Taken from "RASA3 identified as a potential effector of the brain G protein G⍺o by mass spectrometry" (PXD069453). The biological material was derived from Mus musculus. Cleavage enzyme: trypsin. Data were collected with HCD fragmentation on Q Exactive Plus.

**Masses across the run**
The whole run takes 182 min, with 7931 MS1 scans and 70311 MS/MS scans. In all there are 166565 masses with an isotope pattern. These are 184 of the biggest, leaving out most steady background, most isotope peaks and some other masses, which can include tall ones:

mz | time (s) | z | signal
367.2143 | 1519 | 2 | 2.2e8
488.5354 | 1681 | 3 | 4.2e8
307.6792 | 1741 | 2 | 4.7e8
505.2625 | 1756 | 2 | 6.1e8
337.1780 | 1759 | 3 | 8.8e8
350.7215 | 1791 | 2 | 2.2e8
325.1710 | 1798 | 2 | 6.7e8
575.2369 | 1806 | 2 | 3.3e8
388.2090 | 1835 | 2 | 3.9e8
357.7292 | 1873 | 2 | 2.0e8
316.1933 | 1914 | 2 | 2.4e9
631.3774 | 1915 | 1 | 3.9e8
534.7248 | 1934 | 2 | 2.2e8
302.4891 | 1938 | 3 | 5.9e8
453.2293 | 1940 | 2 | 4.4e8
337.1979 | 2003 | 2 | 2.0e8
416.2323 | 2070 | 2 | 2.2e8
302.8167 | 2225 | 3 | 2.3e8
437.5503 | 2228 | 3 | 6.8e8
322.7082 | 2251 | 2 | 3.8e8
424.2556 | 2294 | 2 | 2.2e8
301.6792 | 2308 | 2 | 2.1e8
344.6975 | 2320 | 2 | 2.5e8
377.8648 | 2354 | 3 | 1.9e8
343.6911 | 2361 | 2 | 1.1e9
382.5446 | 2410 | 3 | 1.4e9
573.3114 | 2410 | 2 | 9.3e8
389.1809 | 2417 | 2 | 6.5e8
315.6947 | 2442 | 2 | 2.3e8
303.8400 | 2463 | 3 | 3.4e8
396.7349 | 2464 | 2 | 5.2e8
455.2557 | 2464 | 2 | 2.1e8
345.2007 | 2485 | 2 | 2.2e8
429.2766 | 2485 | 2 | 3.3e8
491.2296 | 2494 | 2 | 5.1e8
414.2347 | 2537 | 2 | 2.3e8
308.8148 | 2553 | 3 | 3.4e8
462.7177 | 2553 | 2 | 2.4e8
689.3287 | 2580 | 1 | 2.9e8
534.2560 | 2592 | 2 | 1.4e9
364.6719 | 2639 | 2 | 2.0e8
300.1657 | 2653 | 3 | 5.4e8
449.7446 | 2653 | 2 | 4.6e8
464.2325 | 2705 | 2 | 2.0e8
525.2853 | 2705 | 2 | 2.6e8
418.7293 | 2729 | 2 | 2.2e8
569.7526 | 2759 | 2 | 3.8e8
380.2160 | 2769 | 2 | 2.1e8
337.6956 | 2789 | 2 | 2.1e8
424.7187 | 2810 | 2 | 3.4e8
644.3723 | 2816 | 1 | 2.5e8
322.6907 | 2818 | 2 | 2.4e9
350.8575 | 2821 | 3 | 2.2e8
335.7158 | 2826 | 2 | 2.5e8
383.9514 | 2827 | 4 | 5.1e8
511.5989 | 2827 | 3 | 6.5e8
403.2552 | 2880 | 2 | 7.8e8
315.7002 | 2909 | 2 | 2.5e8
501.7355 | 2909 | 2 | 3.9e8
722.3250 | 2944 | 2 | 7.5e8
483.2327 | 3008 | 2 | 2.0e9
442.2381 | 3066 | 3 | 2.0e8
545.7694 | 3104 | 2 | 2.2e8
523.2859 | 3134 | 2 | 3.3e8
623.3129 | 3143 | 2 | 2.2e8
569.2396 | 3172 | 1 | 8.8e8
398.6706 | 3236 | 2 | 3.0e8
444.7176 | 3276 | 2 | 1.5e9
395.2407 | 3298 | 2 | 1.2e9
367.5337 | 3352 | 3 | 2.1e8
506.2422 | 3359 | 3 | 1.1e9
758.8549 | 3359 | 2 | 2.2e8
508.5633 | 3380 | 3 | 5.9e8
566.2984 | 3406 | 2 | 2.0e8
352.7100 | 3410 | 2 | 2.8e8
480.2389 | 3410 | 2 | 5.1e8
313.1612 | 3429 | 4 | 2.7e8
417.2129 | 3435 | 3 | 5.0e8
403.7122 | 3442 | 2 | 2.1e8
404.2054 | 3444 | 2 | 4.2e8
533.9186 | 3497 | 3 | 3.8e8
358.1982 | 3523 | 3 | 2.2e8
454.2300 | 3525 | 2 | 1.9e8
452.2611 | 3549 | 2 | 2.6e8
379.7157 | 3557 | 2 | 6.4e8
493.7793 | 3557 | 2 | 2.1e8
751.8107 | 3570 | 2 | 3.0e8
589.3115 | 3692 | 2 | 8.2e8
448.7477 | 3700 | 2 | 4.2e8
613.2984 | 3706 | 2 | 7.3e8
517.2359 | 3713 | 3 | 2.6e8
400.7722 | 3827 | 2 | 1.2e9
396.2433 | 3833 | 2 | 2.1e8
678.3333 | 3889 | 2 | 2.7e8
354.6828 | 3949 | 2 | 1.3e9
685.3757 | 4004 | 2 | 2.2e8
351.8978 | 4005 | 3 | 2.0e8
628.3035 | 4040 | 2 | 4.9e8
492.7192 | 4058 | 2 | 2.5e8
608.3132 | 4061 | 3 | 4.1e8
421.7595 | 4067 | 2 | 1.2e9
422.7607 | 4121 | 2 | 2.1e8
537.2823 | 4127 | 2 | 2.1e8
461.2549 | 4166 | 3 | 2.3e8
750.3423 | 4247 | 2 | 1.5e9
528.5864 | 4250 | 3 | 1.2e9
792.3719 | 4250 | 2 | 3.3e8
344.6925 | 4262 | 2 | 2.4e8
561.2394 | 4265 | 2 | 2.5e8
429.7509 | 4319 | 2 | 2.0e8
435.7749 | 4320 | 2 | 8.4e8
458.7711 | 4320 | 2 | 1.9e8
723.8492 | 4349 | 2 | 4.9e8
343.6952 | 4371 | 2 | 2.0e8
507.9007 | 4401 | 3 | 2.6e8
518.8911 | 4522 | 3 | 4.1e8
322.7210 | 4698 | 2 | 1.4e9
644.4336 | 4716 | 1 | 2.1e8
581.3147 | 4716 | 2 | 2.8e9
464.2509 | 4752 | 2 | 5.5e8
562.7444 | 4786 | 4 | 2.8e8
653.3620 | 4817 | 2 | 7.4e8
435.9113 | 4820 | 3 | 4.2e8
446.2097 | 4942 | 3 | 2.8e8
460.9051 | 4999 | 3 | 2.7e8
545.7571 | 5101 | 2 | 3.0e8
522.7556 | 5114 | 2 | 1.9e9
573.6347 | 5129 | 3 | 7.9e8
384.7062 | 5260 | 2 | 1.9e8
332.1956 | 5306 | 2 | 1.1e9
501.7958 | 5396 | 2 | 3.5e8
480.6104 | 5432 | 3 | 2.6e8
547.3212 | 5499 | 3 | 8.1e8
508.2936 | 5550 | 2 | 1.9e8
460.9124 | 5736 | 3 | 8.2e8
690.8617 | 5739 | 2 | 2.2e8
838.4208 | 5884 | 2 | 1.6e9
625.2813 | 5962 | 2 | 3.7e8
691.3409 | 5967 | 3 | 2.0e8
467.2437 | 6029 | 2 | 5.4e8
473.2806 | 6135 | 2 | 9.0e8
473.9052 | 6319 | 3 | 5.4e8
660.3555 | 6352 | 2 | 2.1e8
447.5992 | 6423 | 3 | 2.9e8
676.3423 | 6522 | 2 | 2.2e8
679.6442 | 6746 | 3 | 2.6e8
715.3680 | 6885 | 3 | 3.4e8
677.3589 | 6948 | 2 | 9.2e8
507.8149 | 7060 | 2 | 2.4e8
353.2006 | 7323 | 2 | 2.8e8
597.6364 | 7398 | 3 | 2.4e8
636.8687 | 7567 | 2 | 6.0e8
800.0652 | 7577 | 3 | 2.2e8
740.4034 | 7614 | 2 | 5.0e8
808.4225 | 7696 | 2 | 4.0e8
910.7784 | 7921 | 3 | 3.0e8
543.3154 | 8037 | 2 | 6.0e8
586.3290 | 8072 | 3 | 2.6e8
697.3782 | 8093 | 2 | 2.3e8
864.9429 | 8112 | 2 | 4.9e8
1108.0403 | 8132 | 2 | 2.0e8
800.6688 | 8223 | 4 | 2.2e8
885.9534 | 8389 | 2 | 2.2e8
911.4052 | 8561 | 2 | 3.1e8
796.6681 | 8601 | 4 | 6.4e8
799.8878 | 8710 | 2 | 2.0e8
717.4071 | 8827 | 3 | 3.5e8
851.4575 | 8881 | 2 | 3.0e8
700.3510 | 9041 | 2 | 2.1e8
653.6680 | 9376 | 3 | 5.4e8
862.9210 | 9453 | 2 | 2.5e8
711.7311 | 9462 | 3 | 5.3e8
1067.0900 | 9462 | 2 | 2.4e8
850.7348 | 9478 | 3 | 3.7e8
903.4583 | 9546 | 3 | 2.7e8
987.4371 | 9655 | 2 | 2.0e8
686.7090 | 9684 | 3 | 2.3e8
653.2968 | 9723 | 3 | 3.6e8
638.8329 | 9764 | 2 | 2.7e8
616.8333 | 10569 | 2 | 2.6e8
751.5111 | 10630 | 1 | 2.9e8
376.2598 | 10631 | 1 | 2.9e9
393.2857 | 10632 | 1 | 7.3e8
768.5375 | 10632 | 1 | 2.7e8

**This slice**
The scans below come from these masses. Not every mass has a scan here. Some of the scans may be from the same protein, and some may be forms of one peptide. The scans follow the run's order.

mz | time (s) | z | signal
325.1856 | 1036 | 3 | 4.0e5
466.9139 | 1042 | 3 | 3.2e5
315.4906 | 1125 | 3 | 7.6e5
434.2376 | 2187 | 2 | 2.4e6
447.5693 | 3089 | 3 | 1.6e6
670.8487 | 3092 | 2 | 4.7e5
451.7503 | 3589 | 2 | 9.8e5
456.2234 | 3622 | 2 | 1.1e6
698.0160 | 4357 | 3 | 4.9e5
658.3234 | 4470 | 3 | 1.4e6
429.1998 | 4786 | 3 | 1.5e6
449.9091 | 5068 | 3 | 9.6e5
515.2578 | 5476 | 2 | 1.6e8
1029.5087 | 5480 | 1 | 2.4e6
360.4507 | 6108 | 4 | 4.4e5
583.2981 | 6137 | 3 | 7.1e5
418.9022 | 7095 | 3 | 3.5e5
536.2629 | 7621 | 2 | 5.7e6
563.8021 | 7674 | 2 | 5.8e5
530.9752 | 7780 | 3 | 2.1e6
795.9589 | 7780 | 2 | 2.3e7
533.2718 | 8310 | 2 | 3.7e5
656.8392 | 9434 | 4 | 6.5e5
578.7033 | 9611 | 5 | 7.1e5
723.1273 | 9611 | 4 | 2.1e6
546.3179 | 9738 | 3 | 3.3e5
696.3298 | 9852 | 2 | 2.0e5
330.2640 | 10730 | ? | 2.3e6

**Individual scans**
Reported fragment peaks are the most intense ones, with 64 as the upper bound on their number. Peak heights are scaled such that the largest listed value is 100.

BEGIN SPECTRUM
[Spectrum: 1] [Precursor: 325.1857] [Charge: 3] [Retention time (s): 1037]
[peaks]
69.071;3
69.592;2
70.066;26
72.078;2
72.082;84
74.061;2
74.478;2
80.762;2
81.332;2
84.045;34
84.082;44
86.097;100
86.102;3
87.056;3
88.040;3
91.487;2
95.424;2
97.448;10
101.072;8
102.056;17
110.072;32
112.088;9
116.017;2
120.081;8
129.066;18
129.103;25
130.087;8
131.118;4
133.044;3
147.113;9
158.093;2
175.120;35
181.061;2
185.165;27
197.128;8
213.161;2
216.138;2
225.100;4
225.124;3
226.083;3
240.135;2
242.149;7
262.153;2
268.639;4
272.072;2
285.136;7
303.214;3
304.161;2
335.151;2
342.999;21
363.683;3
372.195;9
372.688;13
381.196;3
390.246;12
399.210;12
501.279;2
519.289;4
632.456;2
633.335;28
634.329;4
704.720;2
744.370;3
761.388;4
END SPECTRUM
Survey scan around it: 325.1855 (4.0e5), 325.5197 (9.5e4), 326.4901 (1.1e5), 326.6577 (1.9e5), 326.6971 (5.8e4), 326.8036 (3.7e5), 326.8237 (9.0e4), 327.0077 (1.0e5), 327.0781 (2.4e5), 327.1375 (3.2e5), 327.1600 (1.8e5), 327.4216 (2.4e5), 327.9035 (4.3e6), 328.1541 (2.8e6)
Identified fragments:
| m/z | ion |
|---|---|
| 175.120 | y1 |
| 303.214 | y2 |
| 390.246 | y3 |
| 519.289 | y4 |
| 633.335 | y5 |
| 761.388 | y6 |
| 381.196 | y6^2 |
| 213.161 | b2 |
| 158.093 | y1-17 |
| 501.279 | y4-18 |
| 744.370 | y6-17 |
| 372.195 | y6-18^2 |
| 372.688 | y6-17^2 |
| 185.165 | a2 |
| 242.149 | internal IQ |
| 72.082 | imm. V |
| 84.045 | imm. E-18 |
| 84.082 | imm. K-17 |
| 86.097 | imm. L/I |
| 87.056 | imm. N |
| 101.072 | imm. Q |
| 102.056 | imm. E |
| 112.088 | imm. R-17 |
Sequence: VIQNESKR
Probability correct: 0.99
Runners-up: none
From: Centrosomal protein of 170 kDa (Cep170, Q6A065)

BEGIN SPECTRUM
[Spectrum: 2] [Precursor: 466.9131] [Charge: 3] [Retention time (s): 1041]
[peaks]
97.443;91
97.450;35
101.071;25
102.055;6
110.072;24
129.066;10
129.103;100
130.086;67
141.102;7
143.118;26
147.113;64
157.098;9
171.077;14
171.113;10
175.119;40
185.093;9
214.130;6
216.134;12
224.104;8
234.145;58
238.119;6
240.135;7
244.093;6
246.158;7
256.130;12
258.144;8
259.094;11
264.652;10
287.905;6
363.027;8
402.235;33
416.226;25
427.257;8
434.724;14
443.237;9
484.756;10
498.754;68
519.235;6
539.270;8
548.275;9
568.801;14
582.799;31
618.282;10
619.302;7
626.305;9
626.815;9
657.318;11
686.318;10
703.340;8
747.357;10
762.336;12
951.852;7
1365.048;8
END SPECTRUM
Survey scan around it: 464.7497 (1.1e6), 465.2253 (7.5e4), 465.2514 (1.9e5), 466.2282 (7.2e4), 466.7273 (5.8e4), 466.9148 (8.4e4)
Identified fragments:
| m/z | ion |
|---|---|
| 147.113 | y1 |
| 234.145 | y2 |
| 402.235 | y4 |
| 427.257 | b3 |
| 214.130 | b3^2 |
| 434.724 | b8^2 |
| 498.754 | b9^2 |
| 582.799 | b11^2 |
| 626.305 | b12^2 |
| 129.103 | y1-18 |
| 130.086 | y1-17 |
| 216.134 | y2-18 |
| 539.270 | b4-17 |
| 238.119 | internal PAS-18 |
| 256.130 | internal PAS |
| 101.071 | imm. Q |
| 102.055 | imm. E |
Sequence: RRNESPGAQPASK with an M+1 precursor
Probability correct: 0.85
Runners-up: none
From: Regulator of G-protein signaling 3 (Rgs3, Q9DC04)

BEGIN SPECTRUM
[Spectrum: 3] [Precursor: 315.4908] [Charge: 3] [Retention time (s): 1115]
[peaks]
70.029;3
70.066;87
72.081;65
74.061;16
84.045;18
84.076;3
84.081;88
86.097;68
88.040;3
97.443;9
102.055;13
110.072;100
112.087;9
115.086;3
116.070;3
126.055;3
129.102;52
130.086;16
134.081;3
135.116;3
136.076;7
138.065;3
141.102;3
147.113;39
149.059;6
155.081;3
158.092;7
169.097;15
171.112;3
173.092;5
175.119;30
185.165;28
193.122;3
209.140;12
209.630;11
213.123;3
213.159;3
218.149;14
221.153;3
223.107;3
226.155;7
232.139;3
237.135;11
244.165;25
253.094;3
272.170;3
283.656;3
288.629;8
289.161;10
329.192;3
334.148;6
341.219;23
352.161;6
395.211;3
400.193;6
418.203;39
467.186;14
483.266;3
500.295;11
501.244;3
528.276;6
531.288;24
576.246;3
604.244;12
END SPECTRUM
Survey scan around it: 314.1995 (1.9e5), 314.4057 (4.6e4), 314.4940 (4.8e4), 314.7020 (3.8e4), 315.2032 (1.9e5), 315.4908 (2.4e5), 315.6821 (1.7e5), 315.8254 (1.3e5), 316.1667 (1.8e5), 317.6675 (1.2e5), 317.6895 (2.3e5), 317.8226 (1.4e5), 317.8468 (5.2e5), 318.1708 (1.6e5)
Identified fragments:
| m/z | ion |
|---|---|
| 147.113 | y1 |
| 74.061 | y1^2 |
| 244.165 | y2 |
| 341.219 | y3 |
| 171.112 | y3^2 |
| 237.135 | b2 |
| 352.161 | b3 |
| 467.186 | b4 |
| 604.244 | b5 |
| 129.102 | y1-18 |
| 130.086 | y1-17 |
| 226.155 | y2-18 |
| 334.148 | b3-18 |
| 209.140 | a2 |
| 253.094 | internal DH |
| 70.066 | imm. P |
| 72.081 | imm. V |
| 84.081 | imm. K-17 |
| 88.040 | imm. D |
| 110.072 | imm. H |
Sequence: HVDDHPPK
Probability correct: 0.99
Runners-up: none
From: Tight junction protein 1 (Tjp1, P39447)

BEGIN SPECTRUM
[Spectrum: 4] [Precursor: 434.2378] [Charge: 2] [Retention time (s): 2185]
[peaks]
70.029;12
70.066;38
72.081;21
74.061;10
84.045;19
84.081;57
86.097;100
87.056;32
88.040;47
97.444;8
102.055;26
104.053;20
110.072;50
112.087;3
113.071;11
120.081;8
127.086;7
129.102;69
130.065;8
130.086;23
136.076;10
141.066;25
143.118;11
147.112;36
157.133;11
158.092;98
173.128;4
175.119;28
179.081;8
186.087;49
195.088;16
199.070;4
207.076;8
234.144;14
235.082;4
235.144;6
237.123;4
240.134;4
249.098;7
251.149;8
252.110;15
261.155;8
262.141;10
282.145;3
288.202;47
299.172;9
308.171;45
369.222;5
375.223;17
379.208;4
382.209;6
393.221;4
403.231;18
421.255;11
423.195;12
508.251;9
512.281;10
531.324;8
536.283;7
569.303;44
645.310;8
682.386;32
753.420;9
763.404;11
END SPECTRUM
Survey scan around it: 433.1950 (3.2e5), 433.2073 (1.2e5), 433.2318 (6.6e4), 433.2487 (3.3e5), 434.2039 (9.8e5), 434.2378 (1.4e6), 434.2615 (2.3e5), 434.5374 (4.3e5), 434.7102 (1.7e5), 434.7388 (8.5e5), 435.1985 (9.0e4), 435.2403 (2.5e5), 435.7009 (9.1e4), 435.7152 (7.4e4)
Identified fragments:
| m/z | ion |
|---|---|
| 147.112 | y1 |
| 262.141 | y2 |
| 375.223 | y3 |
| 512.281 | y4 |
| 569.303 | y5 |
| 682.386 | y6 |
| 753.420 | y7 |
| 186.087 | b2 |
| 299.172 | b3 |
| 129.102 | y1-18 |
| 130.086 | y1-17 |
| 282.145 | b3-17 |
| 87.056 | a1 |
| 158.092 | a2 |
| 195.088 | internal GH |
| 251.149 | internal HI |
| 308.171 | internal LGH |
| 379.208 | internal ALGH |
| 421.255 | internal LGHI |
| 423.195 | internal GHID |
| 84.081 | imm. K-17 |
| 86.097 | imm. L/I |
| 88.040 | imm. D |
| 110.072 | imm. H |
Sequence: NALGHIDK
Probability correct: 0.99
Runners-up: none
From: Centrosomal protein of 170 kDa (Cep170, Q6A065)

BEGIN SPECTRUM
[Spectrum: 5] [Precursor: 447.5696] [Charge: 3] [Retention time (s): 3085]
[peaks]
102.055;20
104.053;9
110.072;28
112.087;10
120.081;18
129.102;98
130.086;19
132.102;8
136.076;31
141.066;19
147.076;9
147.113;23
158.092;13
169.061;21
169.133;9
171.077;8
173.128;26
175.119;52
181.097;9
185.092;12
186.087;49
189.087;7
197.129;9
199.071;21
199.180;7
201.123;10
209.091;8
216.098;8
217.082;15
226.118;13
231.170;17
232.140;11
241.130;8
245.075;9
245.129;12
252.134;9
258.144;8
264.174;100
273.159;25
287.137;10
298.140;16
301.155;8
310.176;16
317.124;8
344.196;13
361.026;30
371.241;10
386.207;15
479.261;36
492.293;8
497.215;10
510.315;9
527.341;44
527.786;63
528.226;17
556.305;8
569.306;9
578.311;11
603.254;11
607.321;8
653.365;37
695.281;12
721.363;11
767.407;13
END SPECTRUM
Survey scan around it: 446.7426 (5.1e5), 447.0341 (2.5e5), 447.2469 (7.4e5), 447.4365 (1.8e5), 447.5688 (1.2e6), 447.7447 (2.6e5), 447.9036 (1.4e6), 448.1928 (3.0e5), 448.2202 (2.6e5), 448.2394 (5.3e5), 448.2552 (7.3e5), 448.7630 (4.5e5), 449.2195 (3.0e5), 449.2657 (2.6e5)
Identified fragments:
| m/z | ion |
|---|---|
| 175.119 | y1 |
| 527.341 | y4 |
| 264.174 | y4^2 |
| 386.207 | y6^2 |
| 479.261 | y8^2 |
| 527.786 | y9^2 |
| 578.311 | y10^2 |
| 186.087 | b2 |
| 287.137 | b3 |
| 510.315 | y4-17 |
| 569.306 | y10-18^2 |
| 169.061 | b2-17 |
| 158.092 | a2 |
| 528.226 | internal PSVED |
| 102.055 | imm. E |
| 112.087 | imm. R-17 |
Sequence: ANTPSVEDPVRR
Probability correct: 0.99
Runners-up: none
From: Phospholipid phosphatase-related protein type 4 (Plppr4, Q7TME0)

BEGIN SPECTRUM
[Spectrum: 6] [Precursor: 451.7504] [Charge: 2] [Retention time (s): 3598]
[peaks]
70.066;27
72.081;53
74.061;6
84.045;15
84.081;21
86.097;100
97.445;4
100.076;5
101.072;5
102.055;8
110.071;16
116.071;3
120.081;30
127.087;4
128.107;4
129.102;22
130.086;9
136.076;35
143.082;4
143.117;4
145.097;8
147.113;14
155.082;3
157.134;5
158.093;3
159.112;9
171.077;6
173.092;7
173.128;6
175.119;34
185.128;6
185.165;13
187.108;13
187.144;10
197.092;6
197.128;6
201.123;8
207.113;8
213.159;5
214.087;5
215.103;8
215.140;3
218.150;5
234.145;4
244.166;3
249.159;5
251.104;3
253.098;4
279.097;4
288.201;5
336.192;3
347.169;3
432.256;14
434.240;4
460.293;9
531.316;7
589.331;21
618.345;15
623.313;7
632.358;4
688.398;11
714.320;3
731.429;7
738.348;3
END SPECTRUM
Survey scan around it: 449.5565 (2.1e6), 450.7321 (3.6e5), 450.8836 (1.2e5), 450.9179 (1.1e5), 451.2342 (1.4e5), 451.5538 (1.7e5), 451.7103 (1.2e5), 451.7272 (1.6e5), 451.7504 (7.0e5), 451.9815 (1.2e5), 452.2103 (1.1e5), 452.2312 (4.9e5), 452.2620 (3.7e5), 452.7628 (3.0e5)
Identified fragments:
| m/z | ion |
|---|---|
| 175.119 | y1 |
| 288.201 | y2 |
| 589.331 | y5 |
| 688.398 | y6 |
| 215.103 | b2 |
| 158.093 | y1-17 |
| 336.192 | y6-17^2 |
| 197.092 | b2-18 |
| 100.076 | a1 |
| 187.108 | a2 |
| 72.081 | imm. V |
| 74.061 | imm. T |
| 84.045 | imm. E-18 |
| 86.097 | imm. L/I |
| 102.055 | imm. E |
Sequence: [Delta:H(2)C(2)]-TSVETALR
Probability correct: 0.85
Runners-up: none
From: F-actin-capping protein subunit alpha-2 (Capza2, P47754)

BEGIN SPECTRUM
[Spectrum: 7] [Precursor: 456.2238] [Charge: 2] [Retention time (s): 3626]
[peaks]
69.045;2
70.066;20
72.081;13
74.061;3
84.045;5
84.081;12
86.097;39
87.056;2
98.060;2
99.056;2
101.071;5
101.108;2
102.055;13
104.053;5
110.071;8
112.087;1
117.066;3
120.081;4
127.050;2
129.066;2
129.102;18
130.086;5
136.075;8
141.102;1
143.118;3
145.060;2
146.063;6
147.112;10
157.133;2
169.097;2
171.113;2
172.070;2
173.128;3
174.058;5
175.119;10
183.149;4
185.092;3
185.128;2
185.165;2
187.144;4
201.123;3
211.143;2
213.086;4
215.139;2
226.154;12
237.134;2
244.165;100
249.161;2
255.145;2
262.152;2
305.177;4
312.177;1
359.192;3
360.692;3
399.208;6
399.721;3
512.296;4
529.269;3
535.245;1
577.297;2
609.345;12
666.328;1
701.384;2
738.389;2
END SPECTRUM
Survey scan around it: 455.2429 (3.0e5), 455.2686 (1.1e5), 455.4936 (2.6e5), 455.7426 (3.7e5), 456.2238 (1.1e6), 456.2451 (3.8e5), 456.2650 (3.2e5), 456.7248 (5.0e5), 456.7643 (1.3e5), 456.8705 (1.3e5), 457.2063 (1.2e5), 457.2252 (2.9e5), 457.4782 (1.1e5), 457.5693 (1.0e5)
Identified fragments:
| m/z | ion |
|---|---|
| 175.119 | y1 |
| 312.177 | y2 |
| 399.208 | y3 |
| 512.296 | y4 |
| 609.345 | y5 |
| 305.177 | y5^2 |
| 738.389 | y6 |
| 174.058 | b1 |
| 360.692 | y6-18^2 |
| 146.063 | a1 |
| 70.066 | imm. P |
| 84.045 | imm. E-18 |
| 86.097 | imm. L/I |
| 102.055 | imm. E |
| 104.053 | imm. M |
| 110.071 | imm. H |
| 112.087 | imm. R-17 |
Sequence: [Acetyl]-MEPLSHR
Probability correct: 0.99
Runners-up: none
From: Active breakpoint cluster region-related protein (Abr, Q5SSL4)

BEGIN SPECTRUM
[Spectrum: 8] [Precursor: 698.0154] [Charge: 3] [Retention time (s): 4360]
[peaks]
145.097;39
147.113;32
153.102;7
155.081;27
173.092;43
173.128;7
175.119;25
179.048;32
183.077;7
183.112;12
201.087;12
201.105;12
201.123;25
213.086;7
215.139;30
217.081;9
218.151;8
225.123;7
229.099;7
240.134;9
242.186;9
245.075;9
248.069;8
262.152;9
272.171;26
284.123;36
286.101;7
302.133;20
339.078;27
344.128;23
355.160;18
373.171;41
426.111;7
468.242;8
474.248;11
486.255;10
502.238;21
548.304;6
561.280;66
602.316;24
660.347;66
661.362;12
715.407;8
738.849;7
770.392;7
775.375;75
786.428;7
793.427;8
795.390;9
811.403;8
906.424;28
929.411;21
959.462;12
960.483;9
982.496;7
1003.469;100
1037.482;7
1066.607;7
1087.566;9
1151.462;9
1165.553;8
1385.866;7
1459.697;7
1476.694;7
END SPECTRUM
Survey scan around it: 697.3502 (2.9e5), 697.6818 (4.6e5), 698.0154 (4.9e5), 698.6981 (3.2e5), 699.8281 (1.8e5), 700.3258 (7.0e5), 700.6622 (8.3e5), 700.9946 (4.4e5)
Identified fragments:
| m/z | ion |
|---|---|
| 175.119 | y1 |
| 272.171 | y2 |
| 474.248 | y4 |
| 561.280 | y5 |
| 660.347 | y6 |
| 775.375 | y7 |
| 906.424 | y8 |
| 1003.469 | y9 |
| 502.238 | y9^2 |
| 738.849 | y13^2 |
| 173.092 | b2 |
| 302.133 | b3 |
| 373.171 | b4 |
| 486.255 | b5 |
| 959.462 | b9 |
| 1087.566 | b10 |
| 155.081 | b2-18 |
| 284.123 | b3-18 |
| 355.160 | b4-18 |
| 468.242 | b5-18 |
| 145.097 | a2 |
| 183.077 | internal EA-18 |
| 201.087 | internal EA |
| 201.105 | internal PM-28 |
| 217.081 | internal SE |
| 229.099 | internal PM |
| 242.186 | internal LK |
| 344.128 | internal PMD |
Sequence: ATEALKSEEKPMDVSAMPR with an M+2 precursor
Probability correct: 0.99
Runners-up: none
From: Centrosomal protein of 170 kDa (Cep170, Q6A065)

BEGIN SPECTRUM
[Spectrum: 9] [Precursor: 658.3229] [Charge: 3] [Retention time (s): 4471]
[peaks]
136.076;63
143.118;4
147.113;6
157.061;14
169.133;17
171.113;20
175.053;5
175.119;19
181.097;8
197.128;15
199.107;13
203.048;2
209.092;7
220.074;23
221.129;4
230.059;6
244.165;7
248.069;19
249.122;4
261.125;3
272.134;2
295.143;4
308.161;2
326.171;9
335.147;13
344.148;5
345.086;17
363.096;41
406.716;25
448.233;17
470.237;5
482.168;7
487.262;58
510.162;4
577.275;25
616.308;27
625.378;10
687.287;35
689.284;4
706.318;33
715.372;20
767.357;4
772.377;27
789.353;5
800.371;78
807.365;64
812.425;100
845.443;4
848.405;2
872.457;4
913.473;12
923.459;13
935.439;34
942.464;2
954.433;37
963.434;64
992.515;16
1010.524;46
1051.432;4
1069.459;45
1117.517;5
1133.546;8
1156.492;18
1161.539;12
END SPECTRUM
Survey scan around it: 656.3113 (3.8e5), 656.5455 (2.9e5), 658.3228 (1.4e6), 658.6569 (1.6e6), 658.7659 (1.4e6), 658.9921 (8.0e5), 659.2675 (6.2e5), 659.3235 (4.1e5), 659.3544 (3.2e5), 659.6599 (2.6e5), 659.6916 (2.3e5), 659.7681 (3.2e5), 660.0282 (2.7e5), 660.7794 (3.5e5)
Identified fragments:
| m/z | ion |
|---|---|
| 175.119 | y1 |
| 487.262 | y4 |
| 616.308 | y5 |
| 715.372 | y6 |
| 812.425 | y7 |
| 406.716 | y7^2 |
| 913.473 | y8 |
| 1010.524 | y9 |
| 272.134 | b2 |
| 687.287 | b6 |
| 344.148 | b6^2 |
| 800.371 | b7 |
| 963.434 | b8 |
| 1161.539 | b10 |
| 470.237 | y4-17 |
| 448.233 | y8-18^2 |
| 992.515 | y9-18 |
| 772.377 | a7 |
| 935.439 | a8 |
| 1133.546 | a10 |
| 169.133 | internal PV-28 |
| 171.113 | internal PT-28 |
| 181.097 | internal PT-18 |
| 197.128 | internal PV |
| 199.107 | internal PT |
| 261.125 | internal YP |
| 308.161 | internal PVE-18 |
| 326.171 | internal PVE |
| 136.076 | imm. Y |
Sequence: DRPC[Carbamidomethyl]SAIYPTPVEPSQR
Probability correct: 0.99
Runners-up: none
From: Dedicator of cytokinesis protein 4 (Dock4, P59764)
Looks chimeric with: C[Carbamidomethyl]SDFTEEIC[Carbamidomethyl]R [z=2] - b2 248.069, y2 335.147, b3 363.096, b4 510.162, y4 577.275, y5 706.318, y6 807.365, y7 954.433, y8 1069.459, y9 1156.492

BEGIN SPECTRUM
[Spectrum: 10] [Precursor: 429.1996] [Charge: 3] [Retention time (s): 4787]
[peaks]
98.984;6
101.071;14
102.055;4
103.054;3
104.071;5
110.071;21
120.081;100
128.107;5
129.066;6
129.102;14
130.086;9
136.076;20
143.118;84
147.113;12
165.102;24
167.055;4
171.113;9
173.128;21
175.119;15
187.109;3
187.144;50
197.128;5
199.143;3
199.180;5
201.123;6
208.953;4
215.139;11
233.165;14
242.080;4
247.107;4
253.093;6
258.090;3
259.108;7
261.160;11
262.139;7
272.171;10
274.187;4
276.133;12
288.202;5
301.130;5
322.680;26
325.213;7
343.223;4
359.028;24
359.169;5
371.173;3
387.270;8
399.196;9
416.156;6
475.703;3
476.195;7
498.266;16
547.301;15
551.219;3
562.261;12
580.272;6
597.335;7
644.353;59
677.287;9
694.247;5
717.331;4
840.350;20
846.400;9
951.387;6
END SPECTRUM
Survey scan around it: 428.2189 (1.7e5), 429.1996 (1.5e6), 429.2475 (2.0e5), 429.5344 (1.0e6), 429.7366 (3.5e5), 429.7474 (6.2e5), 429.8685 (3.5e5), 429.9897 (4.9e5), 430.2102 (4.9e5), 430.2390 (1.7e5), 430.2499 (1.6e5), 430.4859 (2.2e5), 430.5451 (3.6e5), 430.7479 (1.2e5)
Identified fragments:
| m/z | ion |
|---|---|
| 147.113 | y1 |
| 262.139 | y2 |
| 399.196 | y3 |
| 562.261 | y4 |
| 677.287 | y5 |
| 840.350 | y6 |
| 171.113 | b2 |
| 129.102 | y1-18 |
| 130.086 | y1-17 |
| 951.387 | y7-17 |
| 475.703 | y7-18^2 |
| 476.195 | y7-17^2 |
| 143.118 | a2 |
| 416.156 | internal DYH |
| 101.071 | imm. Q |
| 110.071 | imm. H |
| 120.081 | imm. F |
| 136.076 | imm. Y |
Sequence: GIFQYDYHDK
Probability correct: 0.99
Runners-up: none
From: FERM domain-containing protein 4A (Frmd4a, Q8BIE6)

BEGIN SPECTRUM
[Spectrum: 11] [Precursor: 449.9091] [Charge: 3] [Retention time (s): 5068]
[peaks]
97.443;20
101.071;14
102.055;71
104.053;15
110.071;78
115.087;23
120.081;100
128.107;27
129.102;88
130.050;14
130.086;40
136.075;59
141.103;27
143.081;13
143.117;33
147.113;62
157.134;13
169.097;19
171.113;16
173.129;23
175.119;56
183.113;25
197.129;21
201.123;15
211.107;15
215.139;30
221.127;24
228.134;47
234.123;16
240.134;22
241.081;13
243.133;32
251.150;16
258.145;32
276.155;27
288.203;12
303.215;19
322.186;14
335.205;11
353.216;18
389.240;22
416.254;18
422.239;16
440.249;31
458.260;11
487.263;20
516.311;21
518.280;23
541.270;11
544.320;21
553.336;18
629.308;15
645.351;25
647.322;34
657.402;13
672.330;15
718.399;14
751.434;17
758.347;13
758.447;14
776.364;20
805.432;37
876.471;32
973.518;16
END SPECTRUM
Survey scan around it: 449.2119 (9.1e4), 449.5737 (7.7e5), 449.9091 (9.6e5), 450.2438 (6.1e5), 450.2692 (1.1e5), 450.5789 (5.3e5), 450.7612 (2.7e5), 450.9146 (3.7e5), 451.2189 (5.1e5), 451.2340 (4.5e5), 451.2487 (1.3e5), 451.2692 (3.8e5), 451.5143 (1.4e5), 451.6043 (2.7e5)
Identified fragments:
| m/z | ion |
|---|---|
| 175.119 | y1 |
| 303.215 | y2 |
| 718.399 | y6 |
| 805.432 | y7 |
| 876.471 | y8 |
| 973.518 | y9 |
| 487.263 | y9^2 |
| 228.134 | b2 |
| 211.107 | b2-17 |
| 120.081 | imm. F |
Sequence: LNFPASAC[Carbamidomethyl]ALKR
Probability correct: 0.90
Runners-up: none
From: Neuralized-like protein 4 (Neurl4, Q5NCX5)
Looks chimeric with: EKLSIEEELEK [z=3] - y1 147.113, b2 258.145, y2 276.155, y3 389.240, b4 458.260, y4 518.280, y5 647.322, y6 776.364

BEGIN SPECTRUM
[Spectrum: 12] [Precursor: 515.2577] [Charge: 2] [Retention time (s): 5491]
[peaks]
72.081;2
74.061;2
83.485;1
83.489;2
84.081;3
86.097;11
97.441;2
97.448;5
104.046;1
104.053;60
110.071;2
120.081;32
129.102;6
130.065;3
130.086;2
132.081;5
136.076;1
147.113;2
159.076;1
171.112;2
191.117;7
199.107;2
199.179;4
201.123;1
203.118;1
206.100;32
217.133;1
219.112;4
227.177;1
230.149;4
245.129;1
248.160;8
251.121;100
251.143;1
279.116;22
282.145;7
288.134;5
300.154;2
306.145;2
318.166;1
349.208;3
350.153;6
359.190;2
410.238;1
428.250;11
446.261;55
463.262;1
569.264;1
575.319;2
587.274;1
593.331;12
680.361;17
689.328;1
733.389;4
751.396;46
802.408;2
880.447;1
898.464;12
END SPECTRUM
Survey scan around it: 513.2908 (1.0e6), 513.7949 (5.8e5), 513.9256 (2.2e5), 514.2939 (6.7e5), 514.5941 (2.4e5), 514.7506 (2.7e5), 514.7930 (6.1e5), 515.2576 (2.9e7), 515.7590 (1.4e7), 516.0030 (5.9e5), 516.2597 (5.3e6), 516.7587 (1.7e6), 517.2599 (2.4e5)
Identified fragments:
| m/z | ion |
|---|---|
| 147.113 | y1 |
| 248.160 | y2 |
| 349.208 | y3 |
| 446.261 | y4 |
| 593.331 | y5 |
| 680.361 | y6 |
| 751.396 | y7 |
| 898.464 | y8 |
| 279.116 | b2 |
| 350.153 | b3 |
| 129.102 | y1-18 |
| 130.086 | y1-17 |
| 230.149 | y2-18 |
| 428.250 | y4-18 |
| 575.319 | y5-18 |
| 733.389 | y7-18 |
| 880.447 | y8-18 |
| 251.121 | a2 |
| 159.076 | internal AS |
| 171.112 | internal PT-28 |
| 191.117 | internal FA-28 |
| 199.107 | internal PT |
| 217.133 | internal FP-28 |
| 219.112 | internal FA |
| 245.129 | internal FP |
| 282.145 | internal PTT-18 |
| 288.134 | internal FAS-18 |
| 300.154 | internal PTT |
| 306.145 | internal FAS |
| 74.061 | imm. T |
| 84.081 | imm. K-17 |
| 104.053 | imm. M |
| 120.081 | imm. F |
Sequence: MFASFPTTK
Probability correct: 0.99
Runners-up: none
From: Hemoglobin subunit alpha (Hba, P01942) (or a close relative)

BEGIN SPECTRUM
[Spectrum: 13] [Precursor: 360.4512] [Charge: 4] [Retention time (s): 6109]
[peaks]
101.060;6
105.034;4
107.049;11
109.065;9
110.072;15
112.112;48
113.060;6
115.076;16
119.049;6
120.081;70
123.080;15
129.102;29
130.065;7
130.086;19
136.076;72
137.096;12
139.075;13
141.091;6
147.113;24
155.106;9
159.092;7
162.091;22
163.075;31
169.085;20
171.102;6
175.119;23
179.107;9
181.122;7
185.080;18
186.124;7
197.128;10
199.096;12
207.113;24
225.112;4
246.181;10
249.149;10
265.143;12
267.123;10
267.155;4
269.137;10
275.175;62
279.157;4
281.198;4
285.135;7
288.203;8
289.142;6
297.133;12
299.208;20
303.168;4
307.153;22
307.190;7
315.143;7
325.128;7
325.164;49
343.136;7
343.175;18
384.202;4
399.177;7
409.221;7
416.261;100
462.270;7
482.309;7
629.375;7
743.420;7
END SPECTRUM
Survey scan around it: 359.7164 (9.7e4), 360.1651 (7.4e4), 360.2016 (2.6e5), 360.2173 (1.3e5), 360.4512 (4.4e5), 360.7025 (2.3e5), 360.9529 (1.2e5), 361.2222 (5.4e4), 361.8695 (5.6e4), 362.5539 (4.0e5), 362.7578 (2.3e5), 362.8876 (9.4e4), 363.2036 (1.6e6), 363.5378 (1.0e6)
Identified fragments:
| m/z | ion |
|---|---|
| 147.113 | y1 |
| 246.181 | y2 |
| 482.309 | y4 |
| 629.375 | y5 |
| 743.420 | y6 |
| 186.124 | b2 |
| 299.208 | b3 |
| 462.270 | b4 |
| 129.102 | y1-18 |
| 130.086 | y1-17 |
| 281.198 | b3-18 |
| 384.202 | internal FHV |
| 399.177 | internal NFH |
| 110.072 | imm. H |
| 120.081 | imm. F |
| 136.076 | imm. Y |
Sequence: KGIYSFNFHVVK
Probability correct: 0.99
Runners-up: none
From: Cerebellin-1 (Cbln1, Q9R171)

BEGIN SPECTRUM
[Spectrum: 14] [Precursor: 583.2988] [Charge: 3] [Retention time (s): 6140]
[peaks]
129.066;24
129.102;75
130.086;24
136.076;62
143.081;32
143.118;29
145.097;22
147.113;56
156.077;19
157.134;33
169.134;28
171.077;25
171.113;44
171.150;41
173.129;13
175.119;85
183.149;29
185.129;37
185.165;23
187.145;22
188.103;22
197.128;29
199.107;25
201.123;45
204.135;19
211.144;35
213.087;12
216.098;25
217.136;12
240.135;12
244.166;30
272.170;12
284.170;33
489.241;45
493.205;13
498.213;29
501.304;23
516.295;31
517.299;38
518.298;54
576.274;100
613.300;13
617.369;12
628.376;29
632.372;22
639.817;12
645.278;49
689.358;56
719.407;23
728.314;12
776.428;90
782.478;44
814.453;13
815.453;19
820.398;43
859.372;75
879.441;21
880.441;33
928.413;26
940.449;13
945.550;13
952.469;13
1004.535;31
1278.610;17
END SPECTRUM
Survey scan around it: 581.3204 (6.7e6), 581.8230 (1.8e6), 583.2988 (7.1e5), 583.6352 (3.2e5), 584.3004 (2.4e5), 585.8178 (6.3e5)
Identified fragments:
| m/z | ion |
|---|---|
| 147.113 | y1 |
| 632.372 | y5 |
| 719.407 | y6 |
| 776.428 | y7 |
| 1004.535 | y9 |
| 498.213 | b4 |
| 645.278 | b5 |
| 859.372 | b7 |
| 129.102 | y1-18 |
| 130.086 | y1-17 |
Sequence: HC[Carbamidomethyl]SLFVDLGSSELRK
Probability correct: 0.99
Runners-up: none
From: Dedicator of cytokinesis protein 4 (Dock4, P59764)

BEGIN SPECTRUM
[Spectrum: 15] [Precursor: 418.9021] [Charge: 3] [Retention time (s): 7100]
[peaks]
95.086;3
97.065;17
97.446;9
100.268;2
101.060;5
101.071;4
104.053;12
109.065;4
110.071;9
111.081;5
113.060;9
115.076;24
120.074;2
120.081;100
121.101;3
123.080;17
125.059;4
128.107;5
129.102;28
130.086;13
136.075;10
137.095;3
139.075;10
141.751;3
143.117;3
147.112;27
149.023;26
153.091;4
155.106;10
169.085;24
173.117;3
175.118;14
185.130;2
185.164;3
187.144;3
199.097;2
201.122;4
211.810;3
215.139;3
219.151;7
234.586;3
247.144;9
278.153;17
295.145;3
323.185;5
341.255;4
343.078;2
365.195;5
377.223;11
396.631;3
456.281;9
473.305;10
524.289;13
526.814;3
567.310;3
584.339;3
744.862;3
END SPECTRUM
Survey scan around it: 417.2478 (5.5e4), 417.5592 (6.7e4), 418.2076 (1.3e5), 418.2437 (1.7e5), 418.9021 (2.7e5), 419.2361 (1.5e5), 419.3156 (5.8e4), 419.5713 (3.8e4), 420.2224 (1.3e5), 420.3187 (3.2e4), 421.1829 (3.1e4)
Identified fragments:
| m/z | ion |
|---|---|
| 147.112 | y1 |
| 278.153 | y2 |
| 377.223 | y3 |
| 524.289 | y4 |
| 341.255 | b3 |
| 456.281 | b4 |
| 584.339 | b5 |
| 129.102 | y1-18 |
| 130.086 | y1-17 |
| 567.310 | b5-17 |
| 101.071 | imm. Q |
| 104.053 | imm. M |
| 120.081 | imm. F |
Sequence: KLVDQFFVMK
Probability correct: 0.99
Runners-up: none
From: Dedicator of cytokinesis protein 4 (Dock4, P59764)

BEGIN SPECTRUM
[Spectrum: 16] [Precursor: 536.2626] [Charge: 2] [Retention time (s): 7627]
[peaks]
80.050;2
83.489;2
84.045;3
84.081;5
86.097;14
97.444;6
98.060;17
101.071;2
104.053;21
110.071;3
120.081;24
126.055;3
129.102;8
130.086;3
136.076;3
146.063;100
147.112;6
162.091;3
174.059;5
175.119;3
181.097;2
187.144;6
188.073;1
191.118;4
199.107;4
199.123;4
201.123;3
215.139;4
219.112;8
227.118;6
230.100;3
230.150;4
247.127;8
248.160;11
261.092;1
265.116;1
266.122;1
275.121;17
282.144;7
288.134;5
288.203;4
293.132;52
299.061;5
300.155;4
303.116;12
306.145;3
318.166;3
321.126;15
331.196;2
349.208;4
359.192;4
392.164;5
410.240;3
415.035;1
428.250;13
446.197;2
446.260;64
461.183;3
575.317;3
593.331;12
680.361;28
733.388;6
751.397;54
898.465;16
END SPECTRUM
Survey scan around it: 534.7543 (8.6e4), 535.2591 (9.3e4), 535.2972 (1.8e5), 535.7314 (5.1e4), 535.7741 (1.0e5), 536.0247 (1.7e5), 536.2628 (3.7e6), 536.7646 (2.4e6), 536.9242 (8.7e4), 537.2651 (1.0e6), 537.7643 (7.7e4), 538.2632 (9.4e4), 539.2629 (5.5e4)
Against scan 12, the neutral mass is about 42.01 Da heavier. The peaks in common include that scan's y1, y2, y3, y4, y5, y6, y7 and y8. Shifted by that mass: that scan's b2 to 321.126, b3 to 392.164.
Identified fragments:
| m/z | ion |
|---|---|
| 147.112 | y1 |
| 248.160 | y2 |
| 349.208 | y3 |
| 446.260 | y4 |
| 593.331 | y5 |
| 680.361 | y6 |
| 751.397 | y7 |
| 898.465 | y8 |
| 174.059 | b1 |
| 321.126 | b2 |
| 392.164 | b3 |
| 129.102 | y1-18 |
| 130.086 | y1-17 |
| 230.150 | y2-18 |
| 331.196 | y3-18 |
| 428.250 | y4-18 |
| 575.317 | y5-18 |
| 733.388 | y7-18 |
| 303.116 | b2-18 |
| 461.183 | b4-18 |
| 146.063 | a1 |
| 293.132 | a2 |
| 181.097 | internal PT-18 |
| 191.118 | internal FA-28 |
| 199.107 | internal PT |
| 219.112 | internal FA |
| 282.144 | internal PTT-18 |
| 288.134 | internal FAS-18 |
| 300.155 | internal PTT |
| 306.145 | internal FAS |
| 84.081 | imm. K-17 |
| 104.053 | imm. M |
| 120.081 | imm. F |
Sequence: [Acetyl]-MFASFPTTK
Probability correct: 0.85
Runners-up: none
From: Hemoglobin subunit alpha (Hba, P01942) (or a close relative)

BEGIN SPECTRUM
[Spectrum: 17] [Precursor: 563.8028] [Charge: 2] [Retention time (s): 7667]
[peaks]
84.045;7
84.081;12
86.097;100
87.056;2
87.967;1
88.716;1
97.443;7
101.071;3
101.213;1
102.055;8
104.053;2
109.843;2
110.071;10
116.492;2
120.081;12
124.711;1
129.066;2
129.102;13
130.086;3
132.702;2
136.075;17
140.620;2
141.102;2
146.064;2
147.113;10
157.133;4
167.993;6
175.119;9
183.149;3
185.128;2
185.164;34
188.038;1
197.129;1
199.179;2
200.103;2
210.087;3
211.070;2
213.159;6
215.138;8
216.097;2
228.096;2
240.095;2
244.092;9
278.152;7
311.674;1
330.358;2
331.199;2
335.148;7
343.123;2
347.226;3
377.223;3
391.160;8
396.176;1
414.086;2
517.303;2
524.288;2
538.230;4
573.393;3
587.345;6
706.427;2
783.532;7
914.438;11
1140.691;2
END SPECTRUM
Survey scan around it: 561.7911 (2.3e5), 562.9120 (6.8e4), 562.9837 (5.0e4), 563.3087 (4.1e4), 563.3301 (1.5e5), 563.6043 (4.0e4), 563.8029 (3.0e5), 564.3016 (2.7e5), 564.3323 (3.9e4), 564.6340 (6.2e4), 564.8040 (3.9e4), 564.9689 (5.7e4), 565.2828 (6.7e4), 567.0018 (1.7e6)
Relative to scan 15, the neutral mass is about 128.09 Da lighter. The peaks in common include scan 15's y1, y2, y3 and y4. Shifted by that mass: that scan's b3 to 213.159 (b2 here).
Identified fragments:
| m/z | ion |
|---|---|
| 147.113 | y1 |
| 278.152 | y2 |
| 377.223 | y3 |
| 524.288 | y4 |
| 914.438 | y7 |
| 213.159 | b2 |
| 129.102 | y1-18 |
| 130.086 | y1-17 |
| 185.164 | a2 |
| 216.097 | internal DQ-28 |
| 244.092 | internal DQ |
| 391.160 | internal DQF |
| 538.230 | internal DQFF |
| 84.045 | imm. Q-17 |
| 84.081 | imm. K-17 |
| 86.097 | imm. L/I |
| 101.071 | imm. Q |
| 104.053 | imm. M |
| 120.081 | imm. F |
Sequence: LVDQFFVMK
Probability correct: 0.98
Runners-up: none
From: Dedicator of cytokinesis protein 4 (Dock4, P59764)

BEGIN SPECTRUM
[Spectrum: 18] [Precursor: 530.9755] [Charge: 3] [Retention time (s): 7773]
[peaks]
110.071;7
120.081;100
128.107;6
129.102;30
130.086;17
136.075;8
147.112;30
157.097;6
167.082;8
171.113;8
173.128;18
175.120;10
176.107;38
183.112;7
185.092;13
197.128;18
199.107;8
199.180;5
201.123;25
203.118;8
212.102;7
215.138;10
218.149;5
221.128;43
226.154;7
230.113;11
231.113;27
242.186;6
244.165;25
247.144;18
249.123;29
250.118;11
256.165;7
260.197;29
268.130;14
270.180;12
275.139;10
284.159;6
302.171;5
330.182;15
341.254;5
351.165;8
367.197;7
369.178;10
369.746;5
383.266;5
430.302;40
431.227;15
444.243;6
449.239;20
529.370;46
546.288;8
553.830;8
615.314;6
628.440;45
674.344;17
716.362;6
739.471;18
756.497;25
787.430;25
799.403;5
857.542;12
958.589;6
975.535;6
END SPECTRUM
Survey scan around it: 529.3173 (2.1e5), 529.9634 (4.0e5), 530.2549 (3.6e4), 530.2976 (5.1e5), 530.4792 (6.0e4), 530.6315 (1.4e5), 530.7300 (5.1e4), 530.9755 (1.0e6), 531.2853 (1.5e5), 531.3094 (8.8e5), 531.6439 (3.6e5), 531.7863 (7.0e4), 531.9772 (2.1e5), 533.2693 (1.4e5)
Identified fragments:
| m/z | ion |
|---|---|
| 147.112 | y1 |
| 260.197 | y2 |
| 430.302 | y4 |
| 529.370 | y5 |
| 628.440 | y6 |
| 756.497 | y7 |
| 857.542 | y8 |
| 958.589 | y9 |
| 249.123 | b2 |
| 449.239 | b4 |
| 546.288 | b5 |
| 129.102 | y1-18 |
| 130.086 | y1-17 |
| 242.186 | y2-18 |
| 739.471 | y7-17 |
| 231.113 | b2-18 |
| 330.182 | b3-18 |
| 431.227 | b4-18 |
| 615.314 | b6-18 |
| 716.362 | b7-18 |
| 221.128 | a2 |
| 157.097 | internal VG |
| 167.082 | internal PS-18 |
| 171.113 | internal GI |
| 173.128 | internal TV-28 |
| 183.112 | internal TV-18 |
| 185.092 | internal PS |
| 199.107 | internal TP |
| 201.123 | internal TV |
| 212.102 | internal TQ-18 |
| 230.113 | internal TQ |
| 256.165 | internal VVG |
| 270.180 | internal VGI |
| 284.159 | internal TVT-18 |
| 302.171 | internal TVT |
| 383.266 | internal VGIL |
| 120.081 | imm. F |
Sequence: FTVTPSTTQVVGILK
Probability correct: 0.99
Runners-up: none
From: F-actin-capping protein subunit alpha-2 (Capza2, P47754)

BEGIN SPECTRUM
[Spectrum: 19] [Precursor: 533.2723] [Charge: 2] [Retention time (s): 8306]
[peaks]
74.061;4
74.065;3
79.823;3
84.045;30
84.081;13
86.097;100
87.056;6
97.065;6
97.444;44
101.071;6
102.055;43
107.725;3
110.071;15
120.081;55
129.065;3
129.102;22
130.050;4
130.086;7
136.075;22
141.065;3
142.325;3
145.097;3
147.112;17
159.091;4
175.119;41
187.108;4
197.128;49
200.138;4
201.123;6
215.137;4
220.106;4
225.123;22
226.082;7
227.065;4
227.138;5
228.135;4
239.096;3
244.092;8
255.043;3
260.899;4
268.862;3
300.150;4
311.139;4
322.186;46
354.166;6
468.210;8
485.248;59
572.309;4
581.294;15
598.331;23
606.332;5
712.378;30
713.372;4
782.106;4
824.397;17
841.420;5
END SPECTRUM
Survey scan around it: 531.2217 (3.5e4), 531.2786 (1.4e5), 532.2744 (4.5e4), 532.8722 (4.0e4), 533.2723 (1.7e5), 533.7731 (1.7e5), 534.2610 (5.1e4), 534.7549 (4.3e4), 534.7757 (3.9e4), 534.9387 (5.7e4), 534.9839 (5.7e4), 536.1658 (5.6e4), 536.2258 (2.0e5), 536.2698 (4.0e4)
Identified fragments:
| m/z | ion |
|---|---|
| 175.119 | y1 |
| 322.186 | y2 |
| 485.248 | y3 |
| 598.331 | y4 |
| 712.378 | y5 |
| 841.420 | y6 |
| 225.123 | b2 |
| 354.166 | b3 |
| 468.210 | b4 |
| 581.294 | b5 |
| 824.397 | y6-17 |
| 84.045 | a1 |
| 197.128 | a2 |
| 200.138 | internal NL-28 |
| 226.082 | internal EN-18 |
| 228.135 | internal NL |
| 244.092 | internal EN |
| 311.139 | internal YF |
| 86.097 | imm. L/I |
| 87.056 | imm. N |
| 101.071 | imm. Q |
| 102.055 | imm. E |
| 120.081 | imm. F |
| 136.075 | imm. Y |
Sequence: [Gln->pyro-Glu]-QLENLYFR
Probability correct: 0.99
Runners-up: none
From: FERM domain-containing protein 4A (Frmd4a, Q8BIE6) (or a close relative)

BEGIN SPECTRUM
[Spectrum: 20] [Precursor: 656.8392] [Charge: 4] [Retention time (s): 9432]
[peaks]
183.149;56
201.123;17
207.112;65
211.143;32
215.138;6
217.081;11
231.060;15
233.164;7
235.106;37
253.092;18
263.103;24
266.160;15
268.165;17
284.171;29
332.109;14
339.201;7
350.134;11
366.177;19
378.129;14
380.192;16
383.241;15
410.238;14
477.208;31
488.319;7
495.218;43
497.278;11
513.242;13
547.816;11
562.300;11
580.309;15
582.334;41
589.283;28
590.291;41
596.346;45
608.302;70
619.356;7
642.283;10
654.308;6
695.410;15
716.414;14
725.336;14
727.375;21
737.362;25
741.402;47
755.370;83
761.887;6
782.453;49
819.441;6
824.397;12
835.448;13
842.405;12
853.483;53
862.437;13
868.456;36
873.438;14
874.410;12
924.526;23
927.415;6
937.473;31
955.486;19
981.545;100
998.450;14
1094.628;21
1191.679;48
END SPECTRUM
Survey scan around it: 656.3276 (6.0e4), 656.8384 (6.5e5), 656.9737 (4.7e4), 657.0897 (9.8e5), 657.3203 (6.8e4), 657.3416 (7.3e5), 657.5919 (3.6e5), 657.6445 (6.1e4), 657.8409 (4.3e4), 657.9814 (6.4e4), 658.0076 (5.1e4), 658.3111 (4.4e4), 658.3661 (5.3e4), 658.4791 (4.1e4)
Identified fragments:
| m/z | ion |
|---|---|
| 284.171 | y2 |
| 383.241 | y3 |
| 582.334 | y5 |
| 695.410 | y6 |
| 782.453 | y7 |
| 853.483 | y8 |
| 924.526 | y9 |
| 981.545 | y10 |
| 1094.628 | y11 |
| 547.816 | y11^2 |
| 1191.679 | y12 |
| 596.346 | y12^2 |
| 761.887 | y15^2 |
| 380.192 | b3 |
| 495.218 | b4 |
| 608.302 | b5 |
| 755.370 | b6 |
| 868.456 | b7 |
| 955.486 | b8 |
| 266.160 | y2-18 |
| 477.208 | b4-18 |
| 590.291 | b5-18 |
| 737.362 | b6-18 |
| 937.473 | b8-18 |
| 215.138 | a2 |
| 580.309 | a5 |
| 727.375 | a6 |
| 183.149 | internal PL-28 |
| 201.123 | internal LS |
| 207.112 | internal SF-28 |
| 211.143 | internal PL |
| 217.081 | internal DT |
| 231.060 | internal DD |
| 235.106 | internal SF |
| 253.092 | internal HD |
| 263.103 | internal FD |
| 268.165 | internal PLG |
| 332.109 | internal DDT |
| 339.201 | internal PLGA |
| 350.134 | internal SFD |
| 366.177 | internal IHD |
| 378.129 | internal FDD |
| 410.238 | internal PLGAA |
| 513.242 | internal HDLF |
Sequence: EIHDLFLSFDDTPLGAASLAQVHK
Probability correct: 0.99
Runners-up: none
From: AarF domain-containing protein kinase 1 (Adck1, Q9D0L4)

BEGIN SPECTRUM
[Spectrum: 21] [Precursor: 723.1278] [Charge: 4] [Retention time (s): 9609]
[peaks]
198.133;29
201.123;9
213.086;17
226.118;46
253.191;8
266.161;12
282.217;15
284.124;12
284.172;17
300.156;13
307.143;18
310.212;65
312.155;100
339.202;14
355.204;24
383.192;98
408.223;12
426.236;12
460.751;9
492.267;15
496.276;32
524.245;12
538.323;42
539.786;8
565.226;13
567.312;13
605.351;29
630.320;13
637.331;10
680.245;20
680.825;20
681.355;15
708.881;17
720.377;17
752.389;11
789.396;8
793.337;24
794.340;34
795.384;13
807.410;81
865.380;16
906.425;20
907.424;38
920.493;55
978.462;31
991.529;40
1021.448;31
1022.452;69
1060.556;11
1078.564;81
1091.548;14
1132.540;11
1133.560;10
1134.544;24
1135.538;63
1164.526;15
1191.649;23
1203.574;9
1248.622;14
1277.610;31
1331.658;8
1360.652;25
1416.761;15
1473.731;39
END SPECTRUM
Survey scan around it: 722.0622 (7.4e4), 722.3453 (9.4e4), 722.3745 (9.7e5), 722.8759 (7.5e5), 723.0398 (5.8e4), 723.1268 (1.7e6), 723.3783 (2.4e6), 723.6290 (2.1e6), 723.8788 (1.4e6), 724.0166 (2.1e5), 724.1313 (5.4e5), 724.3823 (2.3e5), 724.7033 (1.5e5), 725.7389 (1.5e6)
Identified fragments:
| m/z | ion |
|---|---|
| 284.172 | y2 |
| 355.204 | y3 |
| 492.267 | y4 |
| 605.351 | y5 |
| 720.377 | y6 |
| 807.410 | y7 |
| 920.493 | y8 |
| 460.751 | y8^2 |
| 991.529 | y9 |
| 1078.564 | y10 |
| 539.786 | y10^2 |
| 1191.649 | y11 |
| 1416.761 | y14 |
| 708.881 | y14^2 |
| 312.155 | b3 |
| 383.192 | b4 |
| 496.276 | b5 |
| 567.312 | b6 |
| 681.355 | b7 |
| 752.389 | b8 |
| 1360.652 | b14 |
| 680.825 | b14^2 |
| 1473.731 | b15 |
| 266.161 | y2-18 |
| 789.396 | y7-18 |
| 1060.556 | y10-18 |
| 201.123 | internal LS |
| 226.118 | internal PGA |
| 300.156 | internal DAL |
| 339.202 | internal LPGA |
| 426.236 | internal PGALS |
Sequence: [Delta:H(2)C(2)]-VADALANAAGHLDDLPGALSALSDLHAHK
Probability correct: 0.85
Runners-up: none
From: a variant or close relative of Hemoglobin subunit alpha (Hba, P01942)

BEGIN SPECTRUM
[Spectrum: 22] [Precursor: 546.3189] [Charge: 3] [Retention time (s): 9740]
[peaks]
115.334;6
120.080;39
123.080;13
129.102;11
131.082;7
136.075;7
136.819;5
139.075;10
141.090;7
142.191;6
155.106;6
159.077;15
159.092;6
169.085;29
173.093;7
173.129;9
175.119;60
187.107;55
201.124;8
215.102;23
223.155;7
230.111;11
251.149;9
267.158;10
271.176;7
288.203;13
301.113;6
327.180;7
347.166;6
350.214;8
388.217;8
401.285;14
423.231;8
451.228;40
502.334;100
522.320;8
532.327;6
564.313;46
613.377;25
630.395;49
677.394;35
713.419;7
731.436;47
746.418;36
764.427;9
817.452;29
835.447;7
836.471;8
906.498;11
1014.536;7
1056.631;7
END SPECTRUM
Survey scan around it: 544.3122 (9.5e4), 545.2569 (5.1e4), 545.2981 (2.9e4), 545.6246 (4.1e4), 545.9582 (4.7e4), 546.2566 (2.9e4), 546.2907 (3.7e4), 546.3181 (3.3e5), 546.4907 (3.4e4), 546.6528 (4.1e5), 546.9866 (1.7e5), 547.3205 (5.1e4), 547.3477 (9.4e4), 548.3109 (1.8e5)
Identified fragments:
| m/z | ion |
|---|---|
| 175.119 | y1 |
| 288.203 | y2 |
| 401.285 | y3 |
| 502.334 | y4 |
| 630.395 | y5 |
| 731.436 | y6 |
| 215.102 | b2 |
| 451.228 | b4 |
| 564.313 | b5 |
| 677.394 | b6 |
| 764.427 | b7 |
| 906.498 | b9 |
| 271.176 | y2-17 |
| 713.419 | y6-18 |
| 746.418 | b7-18 |
| 817.452 | b8-18 |
| 187.107 | a2 |
| 423.231 | a4 |
| 131.082 | internal SA-28 |
| 159.077 | internal SA |
| 173.093 | internal AT |
| 173.129 | internal LS-28 |
| 201.124 | internal LS |
| 223.155 | internal HI-28 |
| 230.111 | internal TQ |
| 251.149 | internal HI |
Sequence: DVVHILSAATQTLLR
Probability correct: 0.99
Runners-up: none
From: Protein DOP1B (Dop1b, Q3UHQ6)

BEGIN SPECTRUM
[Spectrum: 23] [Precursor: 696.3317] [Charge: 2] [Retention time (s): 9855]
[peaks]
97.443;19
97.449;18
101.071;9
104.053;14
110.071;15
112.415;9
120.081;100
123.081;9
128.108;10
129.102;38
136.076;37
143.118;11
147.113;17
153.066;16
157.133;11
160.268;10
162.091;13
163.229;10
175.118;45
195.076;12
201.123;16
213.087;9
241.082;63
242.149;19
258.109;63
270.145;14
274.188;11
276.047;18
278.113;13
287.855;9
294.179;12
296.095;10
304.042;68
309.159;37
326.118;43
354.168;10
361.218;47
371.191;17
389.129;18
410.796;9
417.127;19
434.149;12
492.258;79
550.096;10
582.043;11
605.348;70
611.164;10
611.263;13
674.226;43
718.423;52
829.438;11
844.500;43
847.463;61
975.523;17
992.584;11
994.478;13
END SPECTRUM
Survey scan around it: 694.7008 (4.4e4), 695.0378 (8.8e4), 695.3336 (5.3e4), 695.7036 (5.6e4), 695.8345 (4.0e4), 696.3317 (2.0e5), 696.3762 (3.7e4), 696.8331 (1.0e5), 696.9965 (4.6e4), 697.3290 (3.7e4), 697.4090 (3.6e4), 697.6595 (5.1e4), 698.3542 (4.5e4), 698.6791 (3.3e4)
Identified fragments:
| m/z | ion |
|---|---|
| 175.118 | y1 |
| 274.188 | y2 |
| 361.218 | y3 |
| 492.258 | y4 |
| 605.348 | y5 |
| 718.423 | y6 |
| 847.463 | y7 |
| 975.523 | y8 |
| 304.042 | b2 |
| 417.127 | b3 |
| 674.226 | b5 |
| 276.047 | a2 |
| 389.129 | a3 |
| 242.149 | internal IQ |
| 258.109 | internal QE |
| 371.191 | internal IQE |
| 101.071 | imm. Q |
| 104.053 | imm. M |
Sequence: C[Pyro-carbamidomethyl]C[Carbamidomethyl]IQELLMSVR
Probability correct: 0.90
Runners-up: none
From: Dedicator of cytokinesis protein 4 (Dock4, P59764)

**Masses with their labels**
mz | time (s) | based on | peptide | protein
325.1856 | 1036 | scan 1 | VIQNESKR | Cep170
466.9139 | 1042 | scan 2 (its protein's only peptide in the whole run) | RRNESPGAQPASK with an M+1 precursor | Rgs3 (rests on one peptide)
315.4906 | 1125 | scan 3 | HVDDHPPK | Tjp1
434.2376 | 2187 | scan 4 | NALGHIDK | Cep170
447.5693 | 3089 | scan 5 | ANTPSVEDPVRR | Plppr4
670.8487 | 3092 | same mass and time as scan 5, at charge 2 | ANTPSVEDPVRR | Plppr4
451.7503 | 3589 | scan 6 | [Delta:H(2)C(2)]-TSVETALR | Capza2
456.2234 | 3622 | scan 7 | [Acetyl]-MEPLSHR | Abr
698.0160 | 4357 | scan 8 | ATEALKSEEKPMDVSAMPR with an M+2 precursor | Cep170
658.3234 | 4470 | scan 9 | DRPC[Carbamidomethyl]SAIYPTPVEPSQR | Dock4
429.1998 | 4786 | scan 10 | GIFQYDYHDK | Frmd4a
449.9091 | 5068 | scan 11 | LNFPASAC[Carbamidomethyl]ALKR | Neurl4
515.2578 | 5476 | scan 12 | MFASFPTTK | Hba (or a close relative)
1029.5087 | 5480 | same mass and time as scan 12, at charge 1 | MFASFPTTK | Hba (or a close relative)
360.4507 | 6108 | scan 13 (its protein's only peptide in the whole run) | KGIYSFNFHVVK | Cbln1 (rests on one peptide)
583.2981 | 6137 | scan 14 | HC[Carbamidomethyl]SLFVDLGSSELRK | Dock4
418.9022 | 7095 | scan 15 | KLVDQFFVMK | Dock4
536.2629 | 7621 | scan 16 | [Acetyl]-MFASFPTTK | Hba (or a close relative)
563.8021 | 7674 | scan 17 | LVDQFFVMK | Dock4
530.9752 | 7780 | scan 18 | FTVTPSTTQVVGILK | Capza2
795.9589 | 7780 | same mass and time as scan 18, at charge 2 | FTVTPSTTQVVGILK | Capza2
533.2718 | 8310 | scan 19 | [Gln->pyro-Glu]-QLENLYFR | Frmd4a (or a close relative)
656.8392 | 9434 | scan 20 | EIHDLFLSFDDTPLGAASLAQVHK | Adck1
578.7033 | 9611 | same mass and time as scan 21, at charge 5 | [Delta:H(2)C(2)]-VADALANAAGHLDDLPGALSALSDLHAHK | a variant or close relative of Hba
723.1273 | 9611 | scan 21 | [Delta:H(2)C(2)]-VADALANAAGHLDDLPGALSALSDLHAHK | a variant or close relative of Hba
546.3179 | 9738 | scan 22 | DVVHILSAATQTLLR | Dop1b
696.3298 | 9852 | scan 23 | C[Pyro-carbamidomethyl]C[Carbamidomethyl]IQELLMSVR | Dock4
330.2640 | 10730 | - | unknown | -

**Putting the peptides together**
- Scans 1, 4 and 8: 3 peptides of Centrosomal protein of 170 kDa (Cep170, Q6A065). These scans cover residues 153-171, 760-767 and 794-801 of its 1588 residues.
- Scans 6 and 18: 2 peptides of F-actin-capping protein subunit alpha-2 (Capza2, P47754). These scans cover residues 122-129 and 179-193 of its 286 residues.
- Scans 9, 14, 15, 17 and 23: 5 peptides of Dedicator of cytokinesis protein 4 (Dock4, P59764). These scans cover residues 256-270, 733-743, 1584-1593 and 1729-1745 of its 1978 residues.
- Scans 10 and 19: 2 peptides of FERM domain-containing protein 4A (Frmd4a, Q8BIE6). These scans cover residues 224-233 and 244-251 of its 1020 residues. 1 of the peptides could also come from a close relative.
- Scans 12, 16 and 21: 2 peptides of Hemoglobin subunit alpha (Hba, P01942) or of its close relatives.